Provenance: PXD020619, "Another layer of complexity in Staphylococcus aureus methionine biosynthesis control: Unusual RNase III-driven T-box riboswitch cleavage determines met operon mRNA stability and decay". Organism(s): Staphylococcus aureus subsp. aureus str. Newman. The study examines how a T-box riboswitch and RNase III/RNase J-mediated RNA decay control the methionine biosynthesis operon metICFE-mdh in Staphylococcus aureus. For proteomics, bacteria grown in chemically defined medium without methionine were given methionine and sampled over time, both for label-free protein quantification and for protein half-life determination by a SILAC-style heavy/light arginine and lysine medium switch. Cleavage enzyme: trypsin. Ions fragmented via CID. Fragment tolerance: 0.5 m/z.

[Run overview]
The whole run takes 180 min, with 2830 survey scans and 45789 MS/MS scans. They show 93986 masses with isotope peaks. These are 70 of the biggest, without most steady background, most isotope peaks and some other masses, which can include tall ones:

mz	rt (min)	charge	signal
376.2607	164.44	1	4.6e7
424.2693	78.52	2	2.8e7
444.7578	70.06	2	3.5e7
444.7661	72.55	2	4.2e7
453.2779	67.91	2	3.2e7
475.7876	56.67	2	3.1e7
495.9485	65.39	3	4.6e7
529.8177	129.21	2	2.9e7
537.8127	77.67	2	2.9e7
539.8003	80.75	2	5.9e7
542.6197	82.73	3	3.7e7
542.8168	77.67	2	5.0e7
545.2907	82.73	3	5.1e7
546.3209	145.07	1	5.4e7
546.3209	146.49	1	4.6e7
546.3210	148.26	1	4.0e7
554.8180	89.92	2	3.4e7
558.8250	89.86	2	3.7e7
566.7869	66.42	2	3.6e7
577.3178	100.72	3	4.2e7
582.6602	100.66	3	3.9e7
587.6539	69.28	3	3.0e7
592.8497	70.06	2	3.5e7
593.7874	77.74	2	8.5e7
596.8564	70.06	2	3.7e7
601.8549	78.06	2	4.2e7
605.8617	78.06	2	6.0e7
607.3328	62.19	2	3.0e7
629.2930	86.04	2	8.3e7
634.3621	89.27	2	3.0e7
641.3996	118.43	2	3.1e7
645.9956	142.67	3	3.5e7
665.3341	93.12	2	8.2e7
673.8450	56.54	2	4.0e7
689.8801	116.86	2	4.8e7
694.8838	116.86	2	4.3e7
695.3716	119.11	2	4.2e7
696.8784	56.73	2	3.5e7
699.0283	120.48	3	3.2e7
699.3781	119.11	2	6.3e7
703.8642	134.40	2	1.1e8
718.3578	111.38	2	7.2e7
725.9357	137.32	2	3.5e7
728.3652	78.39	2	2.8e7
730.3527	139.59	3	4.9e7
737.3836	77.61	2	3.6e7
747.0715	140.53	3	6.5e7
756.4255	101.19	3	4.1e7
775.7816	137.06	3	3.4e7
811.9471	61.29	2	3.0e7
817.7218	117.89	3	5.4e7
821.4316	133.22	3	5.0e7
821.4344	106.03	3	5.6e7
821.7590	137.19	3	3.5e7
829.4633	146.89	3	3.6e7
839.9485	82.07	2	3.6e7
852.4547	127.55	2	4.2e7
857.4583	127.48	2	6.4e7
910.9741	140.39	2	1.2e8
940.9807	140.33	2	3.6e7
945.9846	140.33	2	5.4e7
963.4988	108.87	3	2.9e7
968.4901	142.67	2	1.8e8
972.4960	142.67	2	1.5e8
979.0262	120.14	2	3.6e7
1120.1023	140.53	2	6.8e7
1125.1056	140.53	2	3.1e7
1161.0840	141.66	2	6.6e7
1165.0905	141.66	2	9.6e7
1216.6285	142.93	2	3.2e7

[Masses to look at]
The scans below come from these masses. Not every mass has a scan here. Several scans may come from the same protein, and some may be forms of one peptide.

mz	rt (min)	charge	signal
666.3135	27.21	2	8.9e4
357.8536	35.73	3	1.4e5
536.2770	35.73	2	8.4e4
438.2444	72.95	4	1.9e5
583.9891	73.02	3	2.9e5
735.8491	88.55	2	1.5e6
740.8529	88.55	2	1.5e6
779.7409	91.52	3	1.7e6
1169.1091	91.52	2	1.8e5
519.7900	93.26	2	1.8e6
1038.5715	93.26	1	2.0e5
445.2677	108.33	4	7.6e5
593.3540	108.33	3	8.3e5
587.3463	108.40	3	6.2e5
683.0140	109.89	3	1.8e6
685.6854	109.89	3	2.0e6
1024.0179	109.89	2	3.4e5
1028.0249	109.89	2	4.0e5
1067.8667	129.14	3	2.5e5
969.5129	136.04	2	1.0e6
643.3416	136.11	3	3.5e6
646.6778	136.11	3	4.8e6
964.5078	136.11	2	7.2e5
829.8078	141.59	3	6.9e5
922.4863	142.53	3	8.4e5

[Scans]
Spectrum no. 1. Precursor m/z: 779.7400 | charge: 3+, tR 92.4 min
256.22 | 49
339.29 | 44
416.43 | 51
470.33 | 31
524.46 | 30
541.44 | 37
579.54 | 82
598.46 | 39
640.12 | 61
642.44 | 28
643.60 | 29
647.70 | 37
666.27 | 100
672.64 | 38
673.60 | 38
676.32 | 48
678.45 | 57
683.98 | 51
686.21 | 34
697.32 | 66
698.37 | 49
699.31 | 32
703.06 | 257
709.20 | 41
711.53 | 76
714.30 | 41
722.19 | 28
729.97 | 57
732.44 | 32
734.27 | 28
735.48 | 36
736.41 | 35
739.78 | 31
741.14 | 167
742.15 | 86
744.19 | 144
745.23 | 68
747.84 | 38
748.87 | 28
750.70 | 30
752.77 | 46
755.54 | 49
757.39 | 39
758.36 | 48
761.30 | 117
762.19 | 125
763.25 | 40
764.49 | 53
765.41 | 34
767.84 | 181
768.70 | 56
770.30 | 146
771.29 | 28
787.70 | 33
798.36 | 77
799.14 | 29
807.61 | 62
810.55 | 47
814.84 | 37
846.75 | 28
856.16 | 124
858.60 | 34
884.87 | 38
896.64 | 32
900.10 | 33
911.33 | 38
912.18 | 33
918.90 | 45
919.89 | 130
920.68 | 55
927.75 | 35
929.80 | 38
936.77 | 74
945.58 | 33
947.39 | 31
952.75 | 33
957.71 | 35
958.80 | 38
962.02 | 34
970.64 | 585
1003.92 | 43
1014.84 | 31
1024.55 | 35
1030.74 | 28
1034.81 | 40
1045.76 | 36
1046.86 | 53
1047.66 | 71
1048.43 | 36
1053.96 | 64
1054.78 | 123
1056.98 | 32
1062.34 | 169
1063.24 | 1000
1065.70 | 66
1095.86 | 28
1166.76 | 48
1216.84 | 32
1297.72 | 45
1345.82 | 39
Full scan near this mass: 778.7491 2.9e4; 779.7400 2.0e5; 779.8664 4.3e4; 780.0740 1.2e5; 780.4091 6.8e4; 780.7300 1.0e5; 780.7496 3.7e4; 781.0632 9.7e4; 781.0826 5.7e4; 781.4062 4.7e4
First choice: LVGQTQDDEGNR[+10.0083]GFVLTLQAR[+10.0083] (99%)
From: Probable glycine dehydrogenase (decarboxylating) subunit 1 (gcvPA, P64217)
Assigned peaks:
* 256.22 = y2
* 579.54 = b11²⁺
* 598.46 = y5
* 711.53 = y6
* 741.14 = y13²⁺
* 810.55 = y7
* 856.16 = y15²⁺
* 919.89 = y16²⁺
* 957.71 = y8
* 970.64 = y17²⁺
* 1063.24 = y19²⁺

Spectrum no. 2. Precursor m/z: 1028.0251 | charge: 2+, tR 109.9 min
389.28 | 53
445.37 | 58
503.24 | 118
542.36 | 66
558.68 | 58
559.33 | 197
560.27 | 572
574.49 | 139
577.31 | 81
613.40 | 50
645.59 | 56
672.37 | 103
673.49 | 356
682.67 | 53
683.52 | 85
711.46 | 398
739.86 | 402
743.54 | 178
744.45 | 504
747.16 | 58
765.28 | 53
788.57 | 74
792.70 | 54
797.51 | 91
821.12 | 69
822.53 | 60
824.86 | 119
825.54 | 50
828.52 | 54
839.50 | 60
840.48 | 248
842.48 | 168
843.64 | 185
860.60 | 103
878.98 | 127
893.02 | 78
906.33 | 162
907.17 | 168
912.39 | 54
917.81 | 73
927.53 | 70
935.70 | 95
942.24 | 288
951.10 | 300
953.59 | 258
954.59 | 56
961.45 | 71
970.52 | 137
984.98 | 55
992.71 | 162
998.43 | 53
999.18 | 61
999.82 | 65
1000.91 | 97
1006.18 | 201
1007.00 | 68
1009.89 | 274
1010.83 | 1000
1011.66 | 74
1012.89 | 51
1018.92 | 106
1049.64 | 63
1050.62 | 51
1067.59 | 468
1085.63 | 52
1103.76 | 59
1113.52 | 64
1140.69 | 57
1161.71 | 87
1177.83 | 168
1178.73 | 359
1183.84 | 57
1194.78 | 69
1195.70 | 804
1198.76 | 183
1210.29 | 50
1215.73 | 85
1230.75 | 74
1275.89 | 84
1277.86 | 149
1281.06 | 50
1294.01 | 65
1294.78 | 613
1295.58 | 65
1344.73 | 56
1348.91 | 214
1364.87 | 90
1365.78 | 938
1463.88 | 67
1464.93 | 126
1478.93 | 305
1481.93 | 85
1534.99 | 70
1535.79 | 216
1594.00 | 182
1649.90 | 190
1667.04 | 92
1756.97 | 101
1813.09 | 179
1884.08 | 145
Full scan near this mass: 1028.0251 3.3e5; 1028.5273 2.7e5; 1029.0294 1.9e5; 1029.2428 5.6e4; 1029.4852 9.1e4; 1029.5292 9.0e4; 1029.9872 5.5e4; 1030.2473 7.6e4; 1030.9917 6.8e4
First choice: QGIYDIAVQNIEHANYAK[+8.0142] (99%)
From: Probable glycine dehydrogenase (decarboxylating) subunit 1 (gcvPA, P64217)
Assigned peaks:
* 389.28 = y3
* 445.37 = b4-NH3
* 503.24 = y4
* 559.33 = b5-H2O
* 560.27 = b5-NH3
* 574.49 = y5
* 577.31 = b5
* 672.37 = b6-H2O
* 673.49 = b6-NH3
* 683.52 = y12²⁺
* 711.46 = y6
* 739.86 = y13²⁺
* 743.54 = b7-H2O
* 744.45 = b7-NH3
* 797.51 = y14²⁺
* 822.53 = y7-H2O
* 840.48 = y7
* 842.48 = b8-H2O
* 843.64 = b8-NH3
* 860.60 = b8
* 878.98 = y15²⁺
* 935.70 = y16²⁺
* 951.10 = b17²⁺
* 953.59 = y8
* 954.59 = y8 M+1
* 970.52 = b9-H2O
* 1018.92 = precursor-H2O²⁺
* 1049.64 = y9-H2O
* 1067.59 = y9
* 1085.63 = b10-NH3
* 1195.70 = y10
* 1198.76 = b11-NH3
* 1215.73 = b11
* 1294.78 = y11
* 1344.73 = b12
* 1365.78 = y12
* 1463.88 = b13-H2O
* 1478.93 = y13
* 1481.93 = b13
* 1534.99 = b14-H2O
* 1535.79 = b14-NH3
* 1594.00 = y14
* 1649.90 = b15-NH3
* 1667.04 = b15
* 1756.97 = y15
* 1884.08 = b17-NH3

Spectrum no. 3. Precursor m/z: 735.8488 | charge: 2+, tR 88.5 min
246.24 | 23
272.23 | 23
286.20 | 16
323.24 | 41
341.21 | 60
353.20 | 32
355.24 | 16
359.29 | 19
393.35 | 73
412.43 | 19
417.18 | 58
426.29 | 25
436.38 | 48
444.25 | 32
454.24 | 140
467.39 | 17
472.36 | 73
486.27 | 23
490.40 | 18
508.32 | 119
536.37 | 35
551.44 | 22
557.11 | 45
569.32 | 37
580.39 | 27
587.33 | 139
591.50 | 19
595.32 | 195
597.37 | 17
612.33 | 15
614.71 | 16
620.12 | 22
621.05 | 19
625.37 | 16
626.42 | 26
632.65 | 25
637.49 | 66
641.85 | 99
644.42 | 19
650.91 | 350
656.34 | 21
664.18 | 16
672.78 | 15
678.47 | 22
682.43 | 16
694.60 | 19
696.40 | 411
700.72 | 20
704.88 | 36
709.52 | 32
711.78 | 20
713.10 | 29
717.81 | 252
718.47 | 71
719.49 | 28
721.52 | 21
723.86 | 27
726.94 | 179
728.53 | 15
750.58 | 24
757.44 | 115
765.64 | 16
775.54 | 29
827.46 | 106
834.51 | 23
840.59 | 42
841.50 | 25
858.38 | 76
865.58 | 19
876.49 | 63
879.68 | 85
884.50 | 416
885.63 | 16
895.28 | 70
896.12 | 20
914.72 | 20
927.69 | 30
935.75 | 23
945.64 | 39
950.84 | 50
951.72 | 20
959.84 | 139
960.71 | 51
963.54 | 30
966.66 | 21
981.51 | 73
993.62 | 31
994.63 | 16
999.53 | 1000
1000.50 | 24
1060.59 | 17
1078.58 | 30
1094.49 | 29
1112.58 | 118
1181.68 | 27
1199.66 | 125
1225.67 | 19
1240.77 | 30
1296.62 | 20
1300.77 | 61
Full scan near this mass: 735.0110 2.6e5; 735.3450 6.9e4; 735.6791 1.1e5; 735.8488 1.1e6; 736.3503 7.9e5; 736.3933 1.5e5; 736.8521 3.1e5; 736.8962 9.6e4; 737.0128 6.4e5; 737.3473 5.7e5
First choice: AVTSIDGMTSDFAR (99%)
From: GMP synthase [glutamine-hydrolyzing] (guaA, A6QE71)
Assigned peaks:
* 246.24 = y2
* 272.23 = b3
* 341.21 = b4-H2O
* 393.35 = y3
* 454.24 = b5-H2O
* 472.36 = b5
* 508.32 = y4
* 569.32 = b6-H2O
* 587.33 = b6
* 595.32 = y5
* 626.42 = b7-H2O
* 641.85 = y12-H2O²⁺
* 644.42 = b7
* 650.91 = y12²⁺
* 678.47 = y6-H2O
* 696.40 = y6
* 726.94 = precursor-H2O²⁺
* 757.44 = b8-H2O
* 775.54 = b8
* 827.46 = y7
* 876.49 = b9
* 884.50 = y8
* 885.63 = y8 M+1
* 963.54 = b10
* 981.51 = y9-H2O
* 999.53 = y9
* 1000.50 = y9 M+1
* 1078.58 = b11
* 1094.49 = y10-H2O
* 1112.58 = y10
* 1181.68 = y11-H2O
* 1199.66 = y11
* 1296.62 = b13
* 1300.77 = y12

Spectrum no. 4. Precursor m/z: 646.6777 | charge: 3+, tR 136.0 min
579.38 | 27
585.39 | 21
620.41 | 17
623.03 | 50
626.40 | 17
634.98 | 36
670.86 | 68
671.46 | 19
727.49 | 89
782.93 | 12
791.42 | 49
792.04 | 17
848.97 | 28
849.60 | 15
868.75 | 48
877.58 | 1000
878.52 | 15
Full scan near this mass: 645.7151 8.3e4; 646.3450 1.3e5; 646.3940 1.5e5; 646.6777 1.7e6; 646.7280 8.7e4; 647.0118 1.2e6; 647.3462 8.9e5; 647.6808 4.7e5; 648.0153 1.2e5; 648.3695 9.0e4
First choice: AIGDQLTC[+57.0215]IFVDHGLLR[+10.0083] (90%)
From: GMP synthase [glutamine-hydrolyzing] (guaA, A6QE71)
Assigned peaks:
* 670.86 = y11²⁺
* 791.42 = y13²⁺
* 848.97 = y14²⁺
* 877.58 = y15²⁺ or b16²⁺

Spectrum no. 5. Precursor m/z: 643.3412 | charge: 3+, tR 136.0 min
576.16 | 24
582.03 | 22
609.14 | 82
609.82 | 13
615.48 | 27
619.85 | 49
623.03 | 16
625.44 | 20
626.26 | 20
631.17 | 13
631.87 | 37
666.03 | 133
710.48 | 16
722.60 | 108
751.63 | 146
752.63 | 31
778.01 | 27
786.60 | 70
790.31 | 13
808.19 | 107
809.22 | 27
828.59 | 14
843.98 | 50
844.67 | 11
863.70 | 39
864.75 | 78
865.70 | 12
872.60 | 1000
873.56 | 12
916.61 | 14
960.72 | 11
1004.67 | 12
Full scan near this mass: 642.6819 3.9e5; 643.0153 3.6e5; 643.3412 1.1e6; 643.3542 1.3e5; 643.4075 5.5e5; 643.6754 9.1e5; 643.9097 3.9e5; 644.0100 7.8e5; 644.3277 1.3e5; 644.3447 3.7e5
Relative to scan 4, this peptide measures about 10.01 Da lighter. Moved by the same mass, divided by the ion's charge: that scan's y11²⁺ to 666.03, y13²⁺ to 786.60, y14²⁺ to 843.98.
First choice: AIGDQLTC[+57.0215]IFVDHGLLR (99%)
From: GMP synthase [glutamine-hydrolyzing] (guaA, A6QE71)
Assigned peaks:
* 615.48 = y10²⁺
* 619.85 = y16³⁺
* 666.03 = y11²⁺
* 722.60 = y12²⁺
* 786.60 = y13²⁺
* 843.98 = y14²⁺
* 872.60 = y15²⁺

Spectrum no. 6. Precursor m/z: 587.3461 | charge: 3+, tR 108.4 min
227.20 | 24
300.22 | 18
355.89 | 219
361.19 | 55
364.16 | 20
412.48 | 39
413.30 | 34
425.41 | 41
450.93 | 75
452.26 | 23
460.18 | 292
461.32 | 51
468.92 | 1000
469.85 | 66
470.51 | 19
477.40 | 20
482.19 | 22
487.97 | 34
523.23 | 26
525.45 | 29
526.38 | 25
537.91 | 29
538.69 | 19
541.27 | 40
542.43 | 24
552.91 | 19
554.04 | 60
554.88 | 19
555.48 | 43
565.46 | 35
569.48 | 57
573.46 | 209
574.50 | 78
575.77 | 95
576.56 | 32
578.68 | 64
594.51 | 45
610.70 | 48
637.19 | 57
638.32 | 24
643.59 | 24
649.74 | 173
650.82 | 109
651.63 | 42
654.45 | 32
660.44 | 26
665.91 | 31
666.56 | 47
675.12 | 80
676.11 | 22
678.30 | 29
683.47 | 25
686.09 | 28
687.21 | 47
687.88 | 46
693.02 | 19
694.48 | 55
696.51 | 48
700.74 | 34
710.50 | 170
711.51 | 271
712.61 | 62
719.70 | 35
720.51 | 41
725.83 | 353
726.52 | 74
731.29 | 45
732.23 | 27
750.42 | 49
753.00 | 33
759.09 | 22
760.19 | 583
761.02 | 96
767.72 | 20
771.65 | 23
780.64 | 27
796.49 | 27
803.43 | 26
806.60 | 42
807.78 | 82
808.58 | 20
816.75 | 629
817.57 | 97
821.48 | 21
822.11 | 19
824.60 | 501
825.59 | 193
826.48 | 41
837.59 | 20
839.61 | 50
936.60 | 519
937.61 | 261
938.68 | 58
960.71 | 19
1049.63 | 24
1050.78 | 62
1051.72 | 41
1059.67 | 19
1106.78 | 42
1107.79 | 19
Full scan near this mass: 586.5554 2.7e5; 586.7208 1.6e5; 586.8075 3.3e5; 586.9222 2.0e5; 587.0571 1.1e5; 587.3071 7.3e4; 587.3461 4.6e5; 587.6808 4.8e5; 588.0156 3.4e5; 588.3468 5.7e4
First choice: KLGIELGIPEHLVWR (99%)
From: GMP synthase [glutamine-hydrolyzing] (guaA, A6QE71)
Assigned peaks:
* 355.89 = y5²⁺
* 361.19 = y2
* 468.92 = y7²⁺
* 573.46 = y4
* 574.50 = y4 M+1
* 654.45 = b6
* 675.12 = y11²⁺
* 710.50 = y5
* 711.51 = b7
* 712.61 = b7 M+1
* 760.19 = y13²⁺
* 806.60 = b8-H2O
* 807.78 = y14-H2O²⁺
* 816.75 = y14²⁺
* 821.48 = y6-H2O
* 824.60 = b8
* 825.59 = b8 M+1
* 839.61 = y6
* 936.60 = y7
* 937.61 = y7 M+1
* 1049.63 = y8
* 1050.78 = b10
* 1051.72 = b10 M+1
* 1106.78 = y9
* 1107.79 = y9 M+1

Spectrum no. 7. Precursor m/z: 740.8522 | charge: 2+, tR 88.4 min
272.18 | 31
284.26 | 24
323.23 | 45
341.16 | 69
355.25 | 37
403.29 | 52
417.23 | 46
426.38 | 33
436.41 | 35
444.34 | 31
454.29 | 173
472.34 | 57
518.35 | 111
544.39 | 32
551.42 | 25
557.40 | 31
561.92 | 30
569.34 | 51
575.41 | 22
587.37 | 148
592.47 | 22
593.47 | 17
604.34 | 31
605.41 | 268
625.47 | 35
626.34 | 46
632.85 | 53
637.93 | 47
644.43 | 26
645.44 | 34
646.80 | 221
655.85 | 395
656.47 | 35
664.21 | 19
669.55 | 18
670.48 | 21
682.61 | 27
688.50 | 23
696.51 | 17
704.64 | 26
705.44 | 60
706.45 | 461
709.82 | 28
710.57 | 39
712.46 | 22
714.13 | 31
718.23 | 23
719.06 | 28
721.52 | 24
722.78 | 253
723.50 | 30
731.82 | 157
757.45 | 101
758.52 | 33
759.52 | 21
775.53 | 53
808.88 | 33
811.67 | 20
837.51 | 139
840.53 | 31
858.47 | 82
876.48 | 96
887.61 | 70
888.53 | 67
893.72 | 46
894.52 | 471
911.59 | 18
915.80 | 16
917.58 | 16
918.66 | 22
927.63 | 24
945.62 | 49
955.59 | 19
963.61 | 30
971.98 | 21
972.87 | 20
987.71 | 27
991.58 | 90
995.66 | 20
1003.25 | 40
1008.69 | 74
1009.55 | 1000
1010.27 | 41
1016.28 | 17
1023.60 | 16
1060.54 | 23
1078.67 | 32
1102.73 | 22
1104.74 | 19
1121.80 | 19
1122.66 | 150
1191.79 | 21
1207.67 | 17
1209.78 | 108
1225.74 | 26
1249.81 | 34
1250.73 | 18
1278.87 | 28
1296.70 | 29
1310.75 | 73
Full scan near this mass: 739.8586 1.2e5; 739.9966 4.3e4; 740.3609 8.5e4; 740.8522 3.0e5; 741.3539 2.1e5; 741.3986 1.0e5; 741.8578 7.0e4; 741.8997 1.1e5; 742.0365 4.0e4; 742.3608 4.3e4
Against scan 3, this peptide measures about 10.01 Da heavier. Recurring here: scan 3's b5, b6, b7, b8, b9, b10, b11 and b13. Moved by the same mass: scan 3's y3 to 403.29, y4 to 518.35, y5 to 605.41, y6 to 706.45, y7 to 837.51.
First choice: AVTSIDGMTSDFAR[+10.0083] (99%)
From: GMP synthase [glutamine-hydrolyzing] (guaA, A6QE71)
Assigned peaks:
* 272.18 = b3
* 403.29 = y3
* 444.34 = a5
* 454.29 = b5-H2O
* 472.34 = b5
* 518.35 = y4
* 561.92 = y10²⁺
* 569.34 = b6-H2O
* 587.37 = b6
* 605.41 = y5
* 626.34 = b7-H2O
* 644.43 = b7
* 655.85 = y12²⁺
* 688.50 = y6-H2O
* 706.45 = y6
* 731.82 = precursor-H2O²⁺
* 757.45 = b8-H2O
* 758.52 = b8-H2O M+1
* 775.53 = b8
* 837.51 = y7
* 858.47 = b9-H2O
* 876.48 = b9
* 894.52 = y8
* 945.62 = b10-H2O
* 963.61 = b10
* 991.58 = y9-H2O
* 1009.55 = y9
* 1060.54 = b11-H2O
* 1078.67 = b11
* 1122.66 = y10
* 1207.67 = b12-H2O
* 1209.78 = y11
* 1225.74 = b12
* 1296.70 = b13
* 1310.75 = y12

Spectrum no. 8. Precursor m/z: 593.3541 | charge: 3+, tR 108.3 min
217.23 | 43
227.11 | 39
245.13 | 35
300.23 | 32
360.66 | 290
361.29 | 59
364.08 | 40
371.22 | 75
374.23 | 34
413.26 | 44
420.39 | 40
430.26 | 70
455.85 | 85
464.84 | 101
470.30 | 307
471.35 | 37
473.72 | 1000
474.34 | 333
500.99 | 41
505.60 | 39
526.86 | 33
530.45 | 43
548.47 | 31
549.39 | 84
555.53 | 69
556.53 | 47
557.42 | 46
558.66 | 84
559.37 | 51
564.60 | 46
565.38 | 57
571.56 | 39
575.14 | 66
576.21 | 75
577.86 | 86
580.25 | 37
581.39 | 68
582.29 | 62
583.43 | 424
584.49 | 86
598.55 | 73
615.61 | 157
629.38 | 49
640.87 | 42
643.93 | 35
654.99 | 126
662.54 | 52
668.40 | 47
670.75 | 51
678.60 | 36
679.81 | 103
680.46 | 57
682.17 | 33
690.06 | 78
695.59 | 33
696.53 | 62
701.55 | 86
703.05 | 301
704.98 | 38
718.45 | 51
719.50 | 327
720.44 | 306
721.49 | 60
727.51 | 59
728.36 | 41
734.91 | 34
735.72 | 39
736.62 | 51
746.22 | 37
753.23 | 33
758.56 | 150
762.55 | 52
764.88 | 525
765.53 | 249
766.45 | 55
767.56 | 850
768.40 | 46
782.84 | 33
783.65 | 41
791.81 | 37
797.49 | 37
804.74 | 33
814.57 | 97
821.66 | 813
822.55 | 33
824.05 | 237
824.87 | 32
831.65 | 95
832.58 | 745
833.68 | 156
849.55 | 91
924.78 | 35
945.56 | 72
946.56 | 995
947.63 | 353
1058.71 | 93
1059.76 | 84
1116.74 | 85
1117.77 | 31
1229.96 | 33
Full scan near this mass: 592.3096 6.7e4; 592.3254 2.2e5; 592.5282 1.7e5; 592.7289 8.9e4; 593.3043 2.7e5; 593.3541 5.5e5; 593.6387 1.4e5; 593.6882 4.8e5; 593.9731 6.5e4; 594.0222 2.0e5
First choice: K[+8.0142]LGIELGIPEHLVWR[+10.0083] (99%)
From: GMP synthase [glutamine-hydrolyzing] (guaA, A6QE71)
Assigned peaks:
* 360.66 = b7²⁺ or y5²⁺
* 371.22 = y2
* 420.39 = b4
* 470.30 = y3
* 471.35 = y3 M+1
* 473.72 = y7²⁺
* 549.39 = b5
* 558.66 = y9²⁺
* 565.38 = y4-H2O
* 583.43 = y4
* 584.49 = y4 M+1
* 615.61 = y10²⁺
* 654.99 = b12²⁺
* 662.54 = b6
* 679.81 = y11²⁺
* 701.55 = b7-H2O
* 719.50 = b7
* 720.44 = y5
* 721.49 = y5 M+1
* 736.62 = y12²⁺
* 764.88 = y13²⁺
* 797.49 = b14²⁺
* 814.57 = b8-H2O
* 821.66 = y14²⁺
* 832.58 = b8
* 833.68 = b8 M+1
* 849.55 = y6
* 946.56 = y7
* 947.63 = y7 M+1
* 1058.71 = b10
* 1116.74 = y9
* 1117.77 = y9 M+1

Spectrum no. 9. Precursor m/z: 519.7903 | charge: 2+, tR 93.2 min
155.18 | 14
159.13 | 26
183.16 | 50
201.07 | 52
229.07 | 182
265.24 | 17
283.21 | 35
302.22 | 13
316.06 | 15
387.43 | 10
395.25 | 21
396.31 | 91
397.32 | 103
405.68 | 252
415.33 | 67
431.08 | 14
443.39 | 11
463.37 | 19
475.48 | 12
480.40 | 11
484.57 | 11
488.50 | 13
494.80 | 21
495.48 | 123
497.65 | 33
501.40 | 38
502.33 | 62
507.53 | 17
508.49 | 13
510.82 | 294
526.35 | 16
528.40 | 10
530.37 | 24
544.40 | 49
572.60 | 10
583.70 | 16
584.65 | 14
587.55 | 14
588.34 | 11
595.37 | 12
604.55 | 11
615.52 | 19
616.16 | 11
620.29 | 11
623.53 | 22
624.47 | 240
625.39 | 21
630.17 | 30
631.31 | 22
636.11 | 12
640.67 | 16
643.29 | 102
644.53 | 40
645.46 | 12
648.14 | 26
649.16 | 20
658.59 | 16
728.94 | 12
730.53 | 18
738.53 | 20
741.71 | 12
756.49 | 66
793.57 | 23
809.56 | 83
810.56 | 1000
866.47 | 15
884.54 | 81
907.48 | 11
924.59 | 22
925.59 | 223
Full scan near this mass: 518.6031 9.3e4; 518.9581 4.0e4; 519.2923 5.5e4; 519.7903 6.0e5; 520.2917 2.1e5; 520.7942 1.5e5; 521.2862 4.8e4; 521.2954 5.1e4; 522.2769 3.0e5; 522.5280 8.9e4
First choice: IDWEVLQK[+8.0142] (99%)
From: GMP synthase [glutamine-hydrolyzing] (guaA, A6QE71)
Assigned peaks:
* 159.13 = imm. W
* 201.07 = a2
* 229.07 = b2
* 283.21 = y2
* 396.31 = y3
* 397.32 = b3-H2O
* 405.68 = y6²⁺
* 415.33 = b3
* 495.48 = y4
* 510.82 = precursor-H2O²⁺
* 544.40 = b4
* 624.47 = y5
* 643.29 = b5
* 756.49 = b6
* 793.57 = y6-NH3
* 810.56 = y6
* 884.54 = b7
* 925.59 = y7

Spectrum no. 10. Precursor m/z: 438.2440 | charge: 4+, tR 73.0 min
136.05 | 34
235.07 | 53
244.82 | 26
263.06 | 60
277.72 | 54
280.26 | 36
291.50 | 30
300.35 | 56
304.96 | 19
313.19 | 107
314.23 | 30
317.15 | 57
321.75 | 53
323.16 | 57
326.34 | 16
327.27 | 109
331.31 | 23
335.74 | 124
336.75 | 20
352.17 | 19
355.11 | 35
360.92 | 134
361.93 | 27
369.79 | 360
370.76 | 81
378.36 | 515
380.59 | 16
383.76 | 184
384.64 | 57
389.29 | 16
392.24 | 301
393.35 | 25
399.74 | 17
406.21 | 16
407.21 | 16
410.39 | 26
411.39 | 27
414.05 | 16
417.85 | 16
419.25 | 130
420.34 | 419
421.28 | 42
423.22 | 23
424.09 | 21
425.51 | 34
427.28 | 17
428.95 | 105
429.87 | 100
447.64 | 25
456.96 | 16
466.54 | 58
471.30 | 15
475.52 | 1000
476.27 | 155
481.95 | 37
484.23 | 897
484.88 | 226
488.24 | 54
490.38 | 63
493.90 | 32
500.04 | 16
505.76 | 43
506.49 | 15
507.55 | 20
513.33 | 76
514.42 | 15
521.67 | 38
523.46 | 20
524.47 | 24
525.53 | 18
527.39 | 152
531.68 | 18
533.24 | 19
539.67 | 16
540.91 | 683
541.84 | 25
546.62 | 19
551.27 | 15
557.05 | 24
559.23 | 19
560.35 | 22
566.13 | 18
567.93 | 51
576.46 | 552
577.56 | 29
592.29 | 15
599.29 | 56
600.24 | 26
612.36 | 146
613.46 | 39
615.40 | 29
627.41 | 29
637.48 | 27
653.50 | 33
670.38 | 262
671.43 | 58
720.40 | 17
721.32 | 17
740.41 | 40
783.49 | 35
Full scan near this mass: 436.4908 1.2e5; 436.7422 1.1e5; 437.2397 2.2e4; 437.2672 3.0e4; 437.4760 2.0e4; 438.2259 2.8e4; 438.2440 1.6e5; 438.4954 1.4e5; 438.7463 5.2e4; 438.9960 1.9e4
First choice: GLHYQALQVLHTYAK[+8.0142] (99%)
From: Probable glycine dehydrogenase (decarboxylating) subunit 1 (gcvPA, P64217)
Assigned peaks:
* 136.05 = imm. Y
* 335.74 = b6²⁺
* 360.92 = y9³⁺
* 392.24 = b7²⁺
* 420.34 = y7²⁺
* 484.23 = y8²⁺
* 490.38 = y4
* 540.91 = y9²⁺
* 576.46 = y10²⁺
* 599.29 = b5
* 600.24 = b5 M+1
* 627.41 = y5
* 670.38 = b6
* 671.43 = b6 M+1
* 740.41 = y6
* 783.49 = b7

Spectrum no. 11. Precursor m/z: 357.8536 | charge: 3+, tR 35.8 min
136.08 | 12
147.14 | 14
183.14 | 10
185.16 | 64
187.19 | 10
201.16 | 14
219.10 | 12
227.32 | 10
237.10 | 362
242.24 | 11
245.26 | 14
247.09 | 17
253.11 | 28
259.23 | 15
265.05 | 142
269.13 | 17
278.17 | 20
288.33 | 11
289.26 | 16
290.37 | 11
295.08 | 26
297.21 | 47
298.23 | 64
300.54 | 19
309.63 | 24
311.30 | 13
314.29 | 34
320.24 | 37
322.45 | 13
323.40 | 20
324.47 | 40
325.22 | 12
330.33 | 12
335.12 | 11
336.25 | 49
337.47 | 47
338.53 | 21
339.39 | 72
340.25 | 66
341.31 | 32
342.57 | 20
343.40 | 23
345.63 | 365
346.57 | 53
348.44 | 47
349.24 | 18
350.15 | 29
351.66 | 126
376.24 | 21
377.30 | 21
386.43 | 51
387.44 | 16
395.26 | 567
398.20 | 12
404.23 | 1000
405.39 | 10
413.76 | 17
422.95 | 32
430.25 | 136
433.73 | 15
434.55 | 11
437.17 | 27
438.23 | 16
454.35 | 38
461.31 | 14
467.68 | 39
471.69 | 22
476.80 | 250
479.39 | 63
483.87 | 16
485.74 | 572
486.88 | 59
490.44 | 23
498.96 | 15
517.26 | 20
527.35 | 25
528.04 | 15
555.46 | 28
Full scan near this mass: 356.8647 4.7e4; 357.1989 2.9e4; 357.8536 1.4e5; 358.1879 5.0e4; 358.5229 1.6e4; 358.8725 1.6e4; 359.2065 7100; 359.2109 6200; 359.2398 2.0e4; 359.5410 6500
First choice: TYDHTVGIR[+10.0083] (99%)
From: GMP synthase [glutamine-hydrolyzing] (guaA, A6QE71)
Assigned peaks:
* 185.16 = y1
* 237.10 = a2
* 265.05 = b2
* 298.23 = y2
* 404.23 = y7²⁺
* 454.35 = y4
* 476.80 = y8-H2O²⁺
* 485.74 = y8²⁺
* 517.26 = b4
* 555.46 = y5

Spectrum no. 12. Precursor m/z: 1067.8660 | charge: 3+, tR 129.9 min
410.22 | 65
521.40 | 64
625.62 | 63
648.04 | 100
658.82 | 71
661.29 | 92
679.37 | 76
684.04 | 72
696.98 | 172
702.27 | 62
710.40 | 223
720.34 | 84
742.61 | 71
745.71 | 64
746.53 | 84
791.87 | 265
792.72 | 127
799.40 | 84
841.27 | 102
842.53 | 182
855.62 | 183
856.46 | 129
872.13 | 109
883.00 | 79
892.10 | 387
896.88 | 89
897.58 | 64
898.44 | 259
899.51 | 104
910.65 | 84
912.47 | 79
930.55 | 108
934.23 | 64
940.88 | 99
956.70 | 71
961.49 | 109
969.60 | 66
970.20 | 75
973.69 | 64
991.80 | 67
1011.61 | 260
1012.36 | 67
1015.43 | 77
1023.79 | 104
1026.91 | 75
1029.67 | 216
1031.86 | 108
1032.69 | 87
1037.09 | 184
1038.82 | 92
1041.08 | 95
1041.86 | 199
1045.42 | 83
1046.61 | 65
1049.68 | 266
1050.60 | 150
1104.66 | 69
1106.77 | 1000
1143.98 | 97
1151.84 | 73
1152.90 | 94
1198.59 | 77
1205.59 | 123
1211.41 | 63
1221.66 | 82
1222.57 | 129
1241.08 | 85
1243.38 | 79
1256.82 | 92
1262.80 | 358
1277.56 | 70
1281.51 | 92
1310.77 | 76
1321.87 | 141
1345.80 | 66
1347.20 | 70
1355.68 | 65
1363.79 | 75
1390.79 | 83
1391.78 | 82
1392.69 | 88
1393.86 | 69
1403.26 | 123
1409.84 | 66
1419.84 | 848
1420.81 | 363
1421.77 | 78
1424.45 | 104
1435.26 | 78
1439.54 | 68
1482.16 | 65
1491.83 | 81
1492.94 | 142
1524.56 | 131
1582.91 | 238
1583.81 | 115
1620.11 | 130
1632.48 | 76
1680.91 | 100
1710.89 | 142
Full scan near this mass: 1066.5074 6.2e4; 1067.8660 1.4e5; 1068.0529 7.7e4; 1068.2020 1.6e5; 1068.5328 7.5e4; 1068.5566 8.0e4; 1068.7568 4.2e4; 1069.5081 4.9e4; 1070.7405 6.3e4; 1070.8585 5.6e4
First choice: K[+8.0142]LEAAVDDETAAVAVQYPNFYGSIEDLEK[+8.0142] (98%)
From: Probable glycine dehydrogenase (decarboxylating) subunit 1 (gcvPA, P64217)
Assigned peaks:
* 521.40 = b5
* 696.98 = b14²⁺
* 746.53 = b15²⁺
* 892.10 = b17²⁺
* 898.44 = y8
* 899.51 = y8 M+1
* 1151.84 = b11
* 1152.90 = b21²⁺
* 1222.57 = b12
* 1281.51 = b24²⁺
* 1321.87 = b13
* 1345.80 = b25²⁺
* 1392.69 = b14
* 1393.86 = b14 M+1
* 1403.26 = b26²⁺ or y26-H2O²⁺
* 1419.84 = y12
* 1420.81 = y12 M+1
* 1491.83 = b15
* 1524.56 = b28²⁺ or y28-H2O²⁺
* 1582.91 = y13
* 1583.81 = y13 M+1
* 1620.11 = b16
* 1710.89 = y14

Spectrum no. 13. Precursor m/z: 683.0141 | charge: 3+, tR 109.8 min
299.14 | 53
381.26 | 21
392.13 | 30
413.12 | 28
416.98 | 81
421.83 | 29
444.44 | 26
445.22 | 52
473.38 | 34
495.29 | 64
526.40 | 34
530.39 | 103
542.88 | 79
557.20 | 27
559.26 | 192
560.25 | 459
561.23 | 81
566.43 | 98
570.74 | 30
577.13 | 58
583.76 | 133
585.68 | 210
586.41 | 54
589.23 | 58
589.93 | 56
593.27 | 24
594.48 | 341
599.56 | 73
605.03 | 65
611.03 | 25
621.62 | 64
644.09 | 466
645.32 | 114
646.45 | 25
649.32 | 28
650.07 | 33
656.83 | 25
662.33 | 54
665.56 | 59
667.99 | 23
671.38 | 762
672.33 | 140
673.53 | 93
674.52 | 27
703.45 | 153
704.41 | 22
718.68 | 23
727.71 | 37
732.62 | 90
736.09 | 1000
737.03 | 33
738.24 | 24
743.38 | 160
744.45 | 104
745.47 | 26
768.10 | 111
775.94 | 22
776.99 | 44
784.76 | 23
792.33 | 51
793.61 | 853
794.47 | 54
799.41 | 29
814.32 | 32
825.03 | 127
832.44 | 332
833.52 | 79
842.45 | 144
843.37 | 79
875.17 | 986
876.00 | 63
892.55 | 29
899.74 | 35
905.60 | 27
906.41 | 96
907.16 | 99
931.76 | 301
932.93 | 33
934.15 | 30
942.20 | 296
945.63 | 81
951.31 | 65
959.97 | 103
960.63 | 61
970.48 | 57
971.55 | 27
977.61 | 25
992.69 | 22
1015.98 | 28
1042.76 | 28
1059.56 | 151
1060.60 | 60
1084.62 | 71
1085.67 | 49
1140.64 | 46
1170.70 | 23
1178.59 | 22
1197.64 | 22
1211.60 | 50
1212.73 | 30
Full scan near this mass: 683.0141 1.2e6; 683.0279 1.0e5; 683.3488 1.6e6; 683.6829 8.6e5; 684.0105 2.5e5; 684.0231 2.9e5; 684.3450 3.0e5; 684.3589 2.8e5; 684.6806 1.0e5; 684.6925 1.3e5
Against scan 2, this peptide measures about 8.02 Da lighter. Moved by the same mass: that scan's y3 to 381.26, y4 to 495.29, y5 to 566.43, y6 to 703.45, y7 to 832.44.
First choice: QGIYDIAVQNIEHANYAK (99%)
From: Probable glycine dehydrogenase (decarboxylating) subunit 1 (gcvPA, P64217)
Assigned peaks:
* 299.14 = b3
* 381.26 = y3
* 416.98 = y7²⁺
* 495.29 = y4
* 530.39 = y9²⁺
* 559.26 = b5-H2O
* 560.25 = b5-NH3
* 561.23 = b5-NH3 M+1
* 566.43 = y5
* 583.76 = y15³⁺
* 594.48 = y10²⁺
* 644.09 = y11²⁺
* 703.45 = y6
* 704.41 = y6 M+1
* 732.62 = b13-H2O²⁺
* 736.09 = y13²⁺
* 743.38 = b7-H2O
* 768.10 = b14-H2O²⁺
* 793.61 = y14²⁺
* 825.03 = b15-H2O²⁺
* 832.44 = y7
* 833.52 = y7 M+1
* 842.45 = b8-H2O
* 875.17 = y15²⁺
* 906.41 = b16-H2O²⁺
* 931.76 = y16²⁺
* 942.20 = b17-H2O²⁺
* 945.63 = y8
* 959.97 = y17²⁺
* 1059.56 = y9
* 1060.60 = y9 M+1

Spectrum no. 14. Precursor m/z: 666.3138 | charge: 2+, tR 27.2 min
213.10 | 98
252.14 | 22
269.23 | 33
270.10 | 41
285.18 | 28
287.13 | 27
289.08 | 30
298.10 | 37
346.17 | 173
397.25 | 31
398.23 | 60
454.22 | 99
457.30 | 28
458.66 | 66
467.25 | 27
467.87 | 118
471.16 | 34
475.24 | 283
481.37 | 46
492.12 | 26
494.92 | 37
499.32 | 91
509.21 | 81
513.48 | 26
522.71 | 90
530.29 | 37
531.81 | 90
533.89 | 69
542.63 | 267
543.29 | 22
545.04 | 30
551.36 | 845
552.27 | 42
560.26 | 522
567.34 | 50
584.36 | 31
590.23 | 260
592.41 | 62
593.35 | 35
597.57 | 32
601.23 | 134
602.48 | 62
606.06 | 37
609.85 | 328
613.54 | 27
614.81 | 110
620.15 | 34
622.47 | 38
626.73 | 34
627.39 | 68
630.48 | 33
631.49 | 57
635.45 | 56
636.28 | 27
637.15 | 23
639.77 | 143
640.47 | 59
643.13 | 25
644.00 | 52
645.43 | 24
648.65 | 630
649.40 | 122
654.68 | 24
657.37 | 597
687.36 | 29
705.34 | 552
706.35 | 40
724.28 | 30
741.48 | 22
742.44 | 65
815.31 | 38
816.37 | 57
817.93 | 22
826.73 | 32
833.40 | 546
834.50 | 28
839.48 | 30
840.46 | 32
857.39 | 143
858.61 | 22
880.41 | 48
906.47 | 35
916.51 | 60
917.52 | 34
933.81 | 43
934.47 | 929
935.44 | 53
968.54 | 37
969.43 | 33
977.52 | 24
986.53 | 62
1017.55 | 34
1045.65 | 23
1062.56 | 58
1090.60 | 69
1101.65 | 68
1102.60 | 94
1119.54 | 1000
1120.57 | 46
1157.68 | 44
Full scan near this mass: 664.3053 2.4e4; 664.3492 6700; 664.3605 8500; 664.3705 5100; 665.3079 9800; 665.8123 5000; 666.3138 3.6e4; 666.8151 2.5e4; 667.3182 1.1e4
First choice: LVGQTQDDEGNR (99%)
From: Probable glycine dehydrogenase (decarboxylating) subunit 1 (gcvPA, P64217)
Assigned peaks:
* 213.10 = b2
* 252.14 = b3-H2O
* 346.17 = y3
* 398.23 = b4
* 467.87 = y8²⁺
* 475.24 = y4
* 481.37 = b5-H2O
* 499.32 = b5
* 522.71 = y9-H2O²⁺
* 531.81 = y9²⁺
* 551.36 = y10-H2O²⁺
* 560.26 = y10²⁺
* 590.23 = y5
* 609.85 = y11²⁺
* 627.39 = b6
* 657.37 = precursor-H2O²⁺
* 687.36 = y6-H2O
* 705.34 = y6
* 706.35 = y6 M+1
* 742.44 = b7
* 815.31 = y7-H2O
* 816.37 = y7-NH3
* 833.40 = y7
* 834.50 = y7 M+1
* 839.48 = b8-H2O
* 840.46 = b8-NH3
* 857.39 = b8
* 934.47 = y8
* 935.44 = y8 M+1
* 968.54 = b9-H2O
* 986.53 = b9
* 1119.54 = y10
* 1120.57 = y10 M+1

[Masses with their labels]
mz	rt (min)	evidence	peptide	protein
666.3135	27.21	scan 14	LVGQTQDDEGNR	gcvPA
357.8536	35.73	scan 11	TYDHTVGIR[+10.0083]	guaA
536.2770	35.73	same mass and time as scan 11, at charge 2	TYDHTVGIR[+10.0083]	guaA
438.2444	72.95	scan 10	GLHYQALQVLHTYAK[+8.0142]	gcvPA
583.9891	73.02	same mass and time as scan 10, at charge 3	GLHYQALQVLHTYAK[+8.0142]	gcvPA
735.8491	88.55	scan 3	AVTSIDGMTSDFAR	guaA
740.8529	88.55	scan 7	AVTSIDGMTSDFAR[+10.0083]	guaA
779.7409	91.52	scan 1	LVGQTQDDEGNR[+10.0083]GFVLTLQAR[+10.0083]	gcvPA
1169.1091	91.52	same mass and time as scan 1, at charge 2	LVGQTQDDEGNR[+10.0083]GFVLTLQAR[+10.0083]	gcvPA
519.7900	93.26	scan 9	IDWEVLQK[+8.0142]	guaA
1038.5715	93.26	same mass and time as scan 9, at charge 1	IDWEVLQK[+8.0142]	guaA
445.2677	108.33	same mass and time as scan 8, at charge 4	K[+8.0142]LGIELGIPEHLVWR[+10.0083]	guaA
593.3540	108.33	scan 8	K[+8.0142]LGIELGIPEHLVWR[+10.0083]	guaA
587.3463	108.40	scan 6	KLGIELGIPEHLVWR	guaA
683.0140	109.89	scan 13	QGIYDIAVQNIEHANYAK	gcvPA
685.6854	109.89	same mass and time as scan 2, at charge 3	QGIYDIAVQNIEHANYAK[+8.0142]	gcvPA
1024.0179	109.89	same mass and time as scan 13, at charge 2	QGIYDIAVQNIEHANYAK	gcvPA
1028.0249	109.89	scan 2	QGIYDIAVQNIEHANYAK[+8.0142]	gcvPA
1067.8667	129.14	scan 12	K[+8.0142]LEAAVDDETAAVAVQYPNFYGSIEDLEK[+8.0142]	gcvPA
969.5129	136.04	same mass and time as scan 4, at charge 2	AIGDQLTC[+57.0215]IFVDHGLLR[+10.0083]	guaA
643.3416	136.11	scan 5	AIGDQLTC[+57.0215]IFVDHGLLR	guaA
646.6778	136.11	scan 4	AIGDQLTC[+57.0215]IFVDHGLLR[+10.0083]	guaA
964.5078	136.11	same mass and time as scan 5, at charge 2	AIGDQLTC[+57.0215]IFVDHGLLR	guaA
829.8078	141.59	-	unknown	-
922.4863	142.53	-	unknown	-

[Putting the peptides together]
- Scans 1, 2, 10, 12, 13 and 14: 5 peptides of Probable glycine dehydrogenase (decarboxylating) subunit 1 (gcvPA, P64217). These scans cover residues 163-177, 198-226, 296-316 and 350-367 of its 448 residues.
- Scans 3, 4, 5, 6, 7, 8, 9 and 11: 5 peptides of GMP synthase [glutamine-hydrolyzing] (guaA, A6QE71). These scans cover residues 241-257, 374-388 and 453-483 of its 513 residues.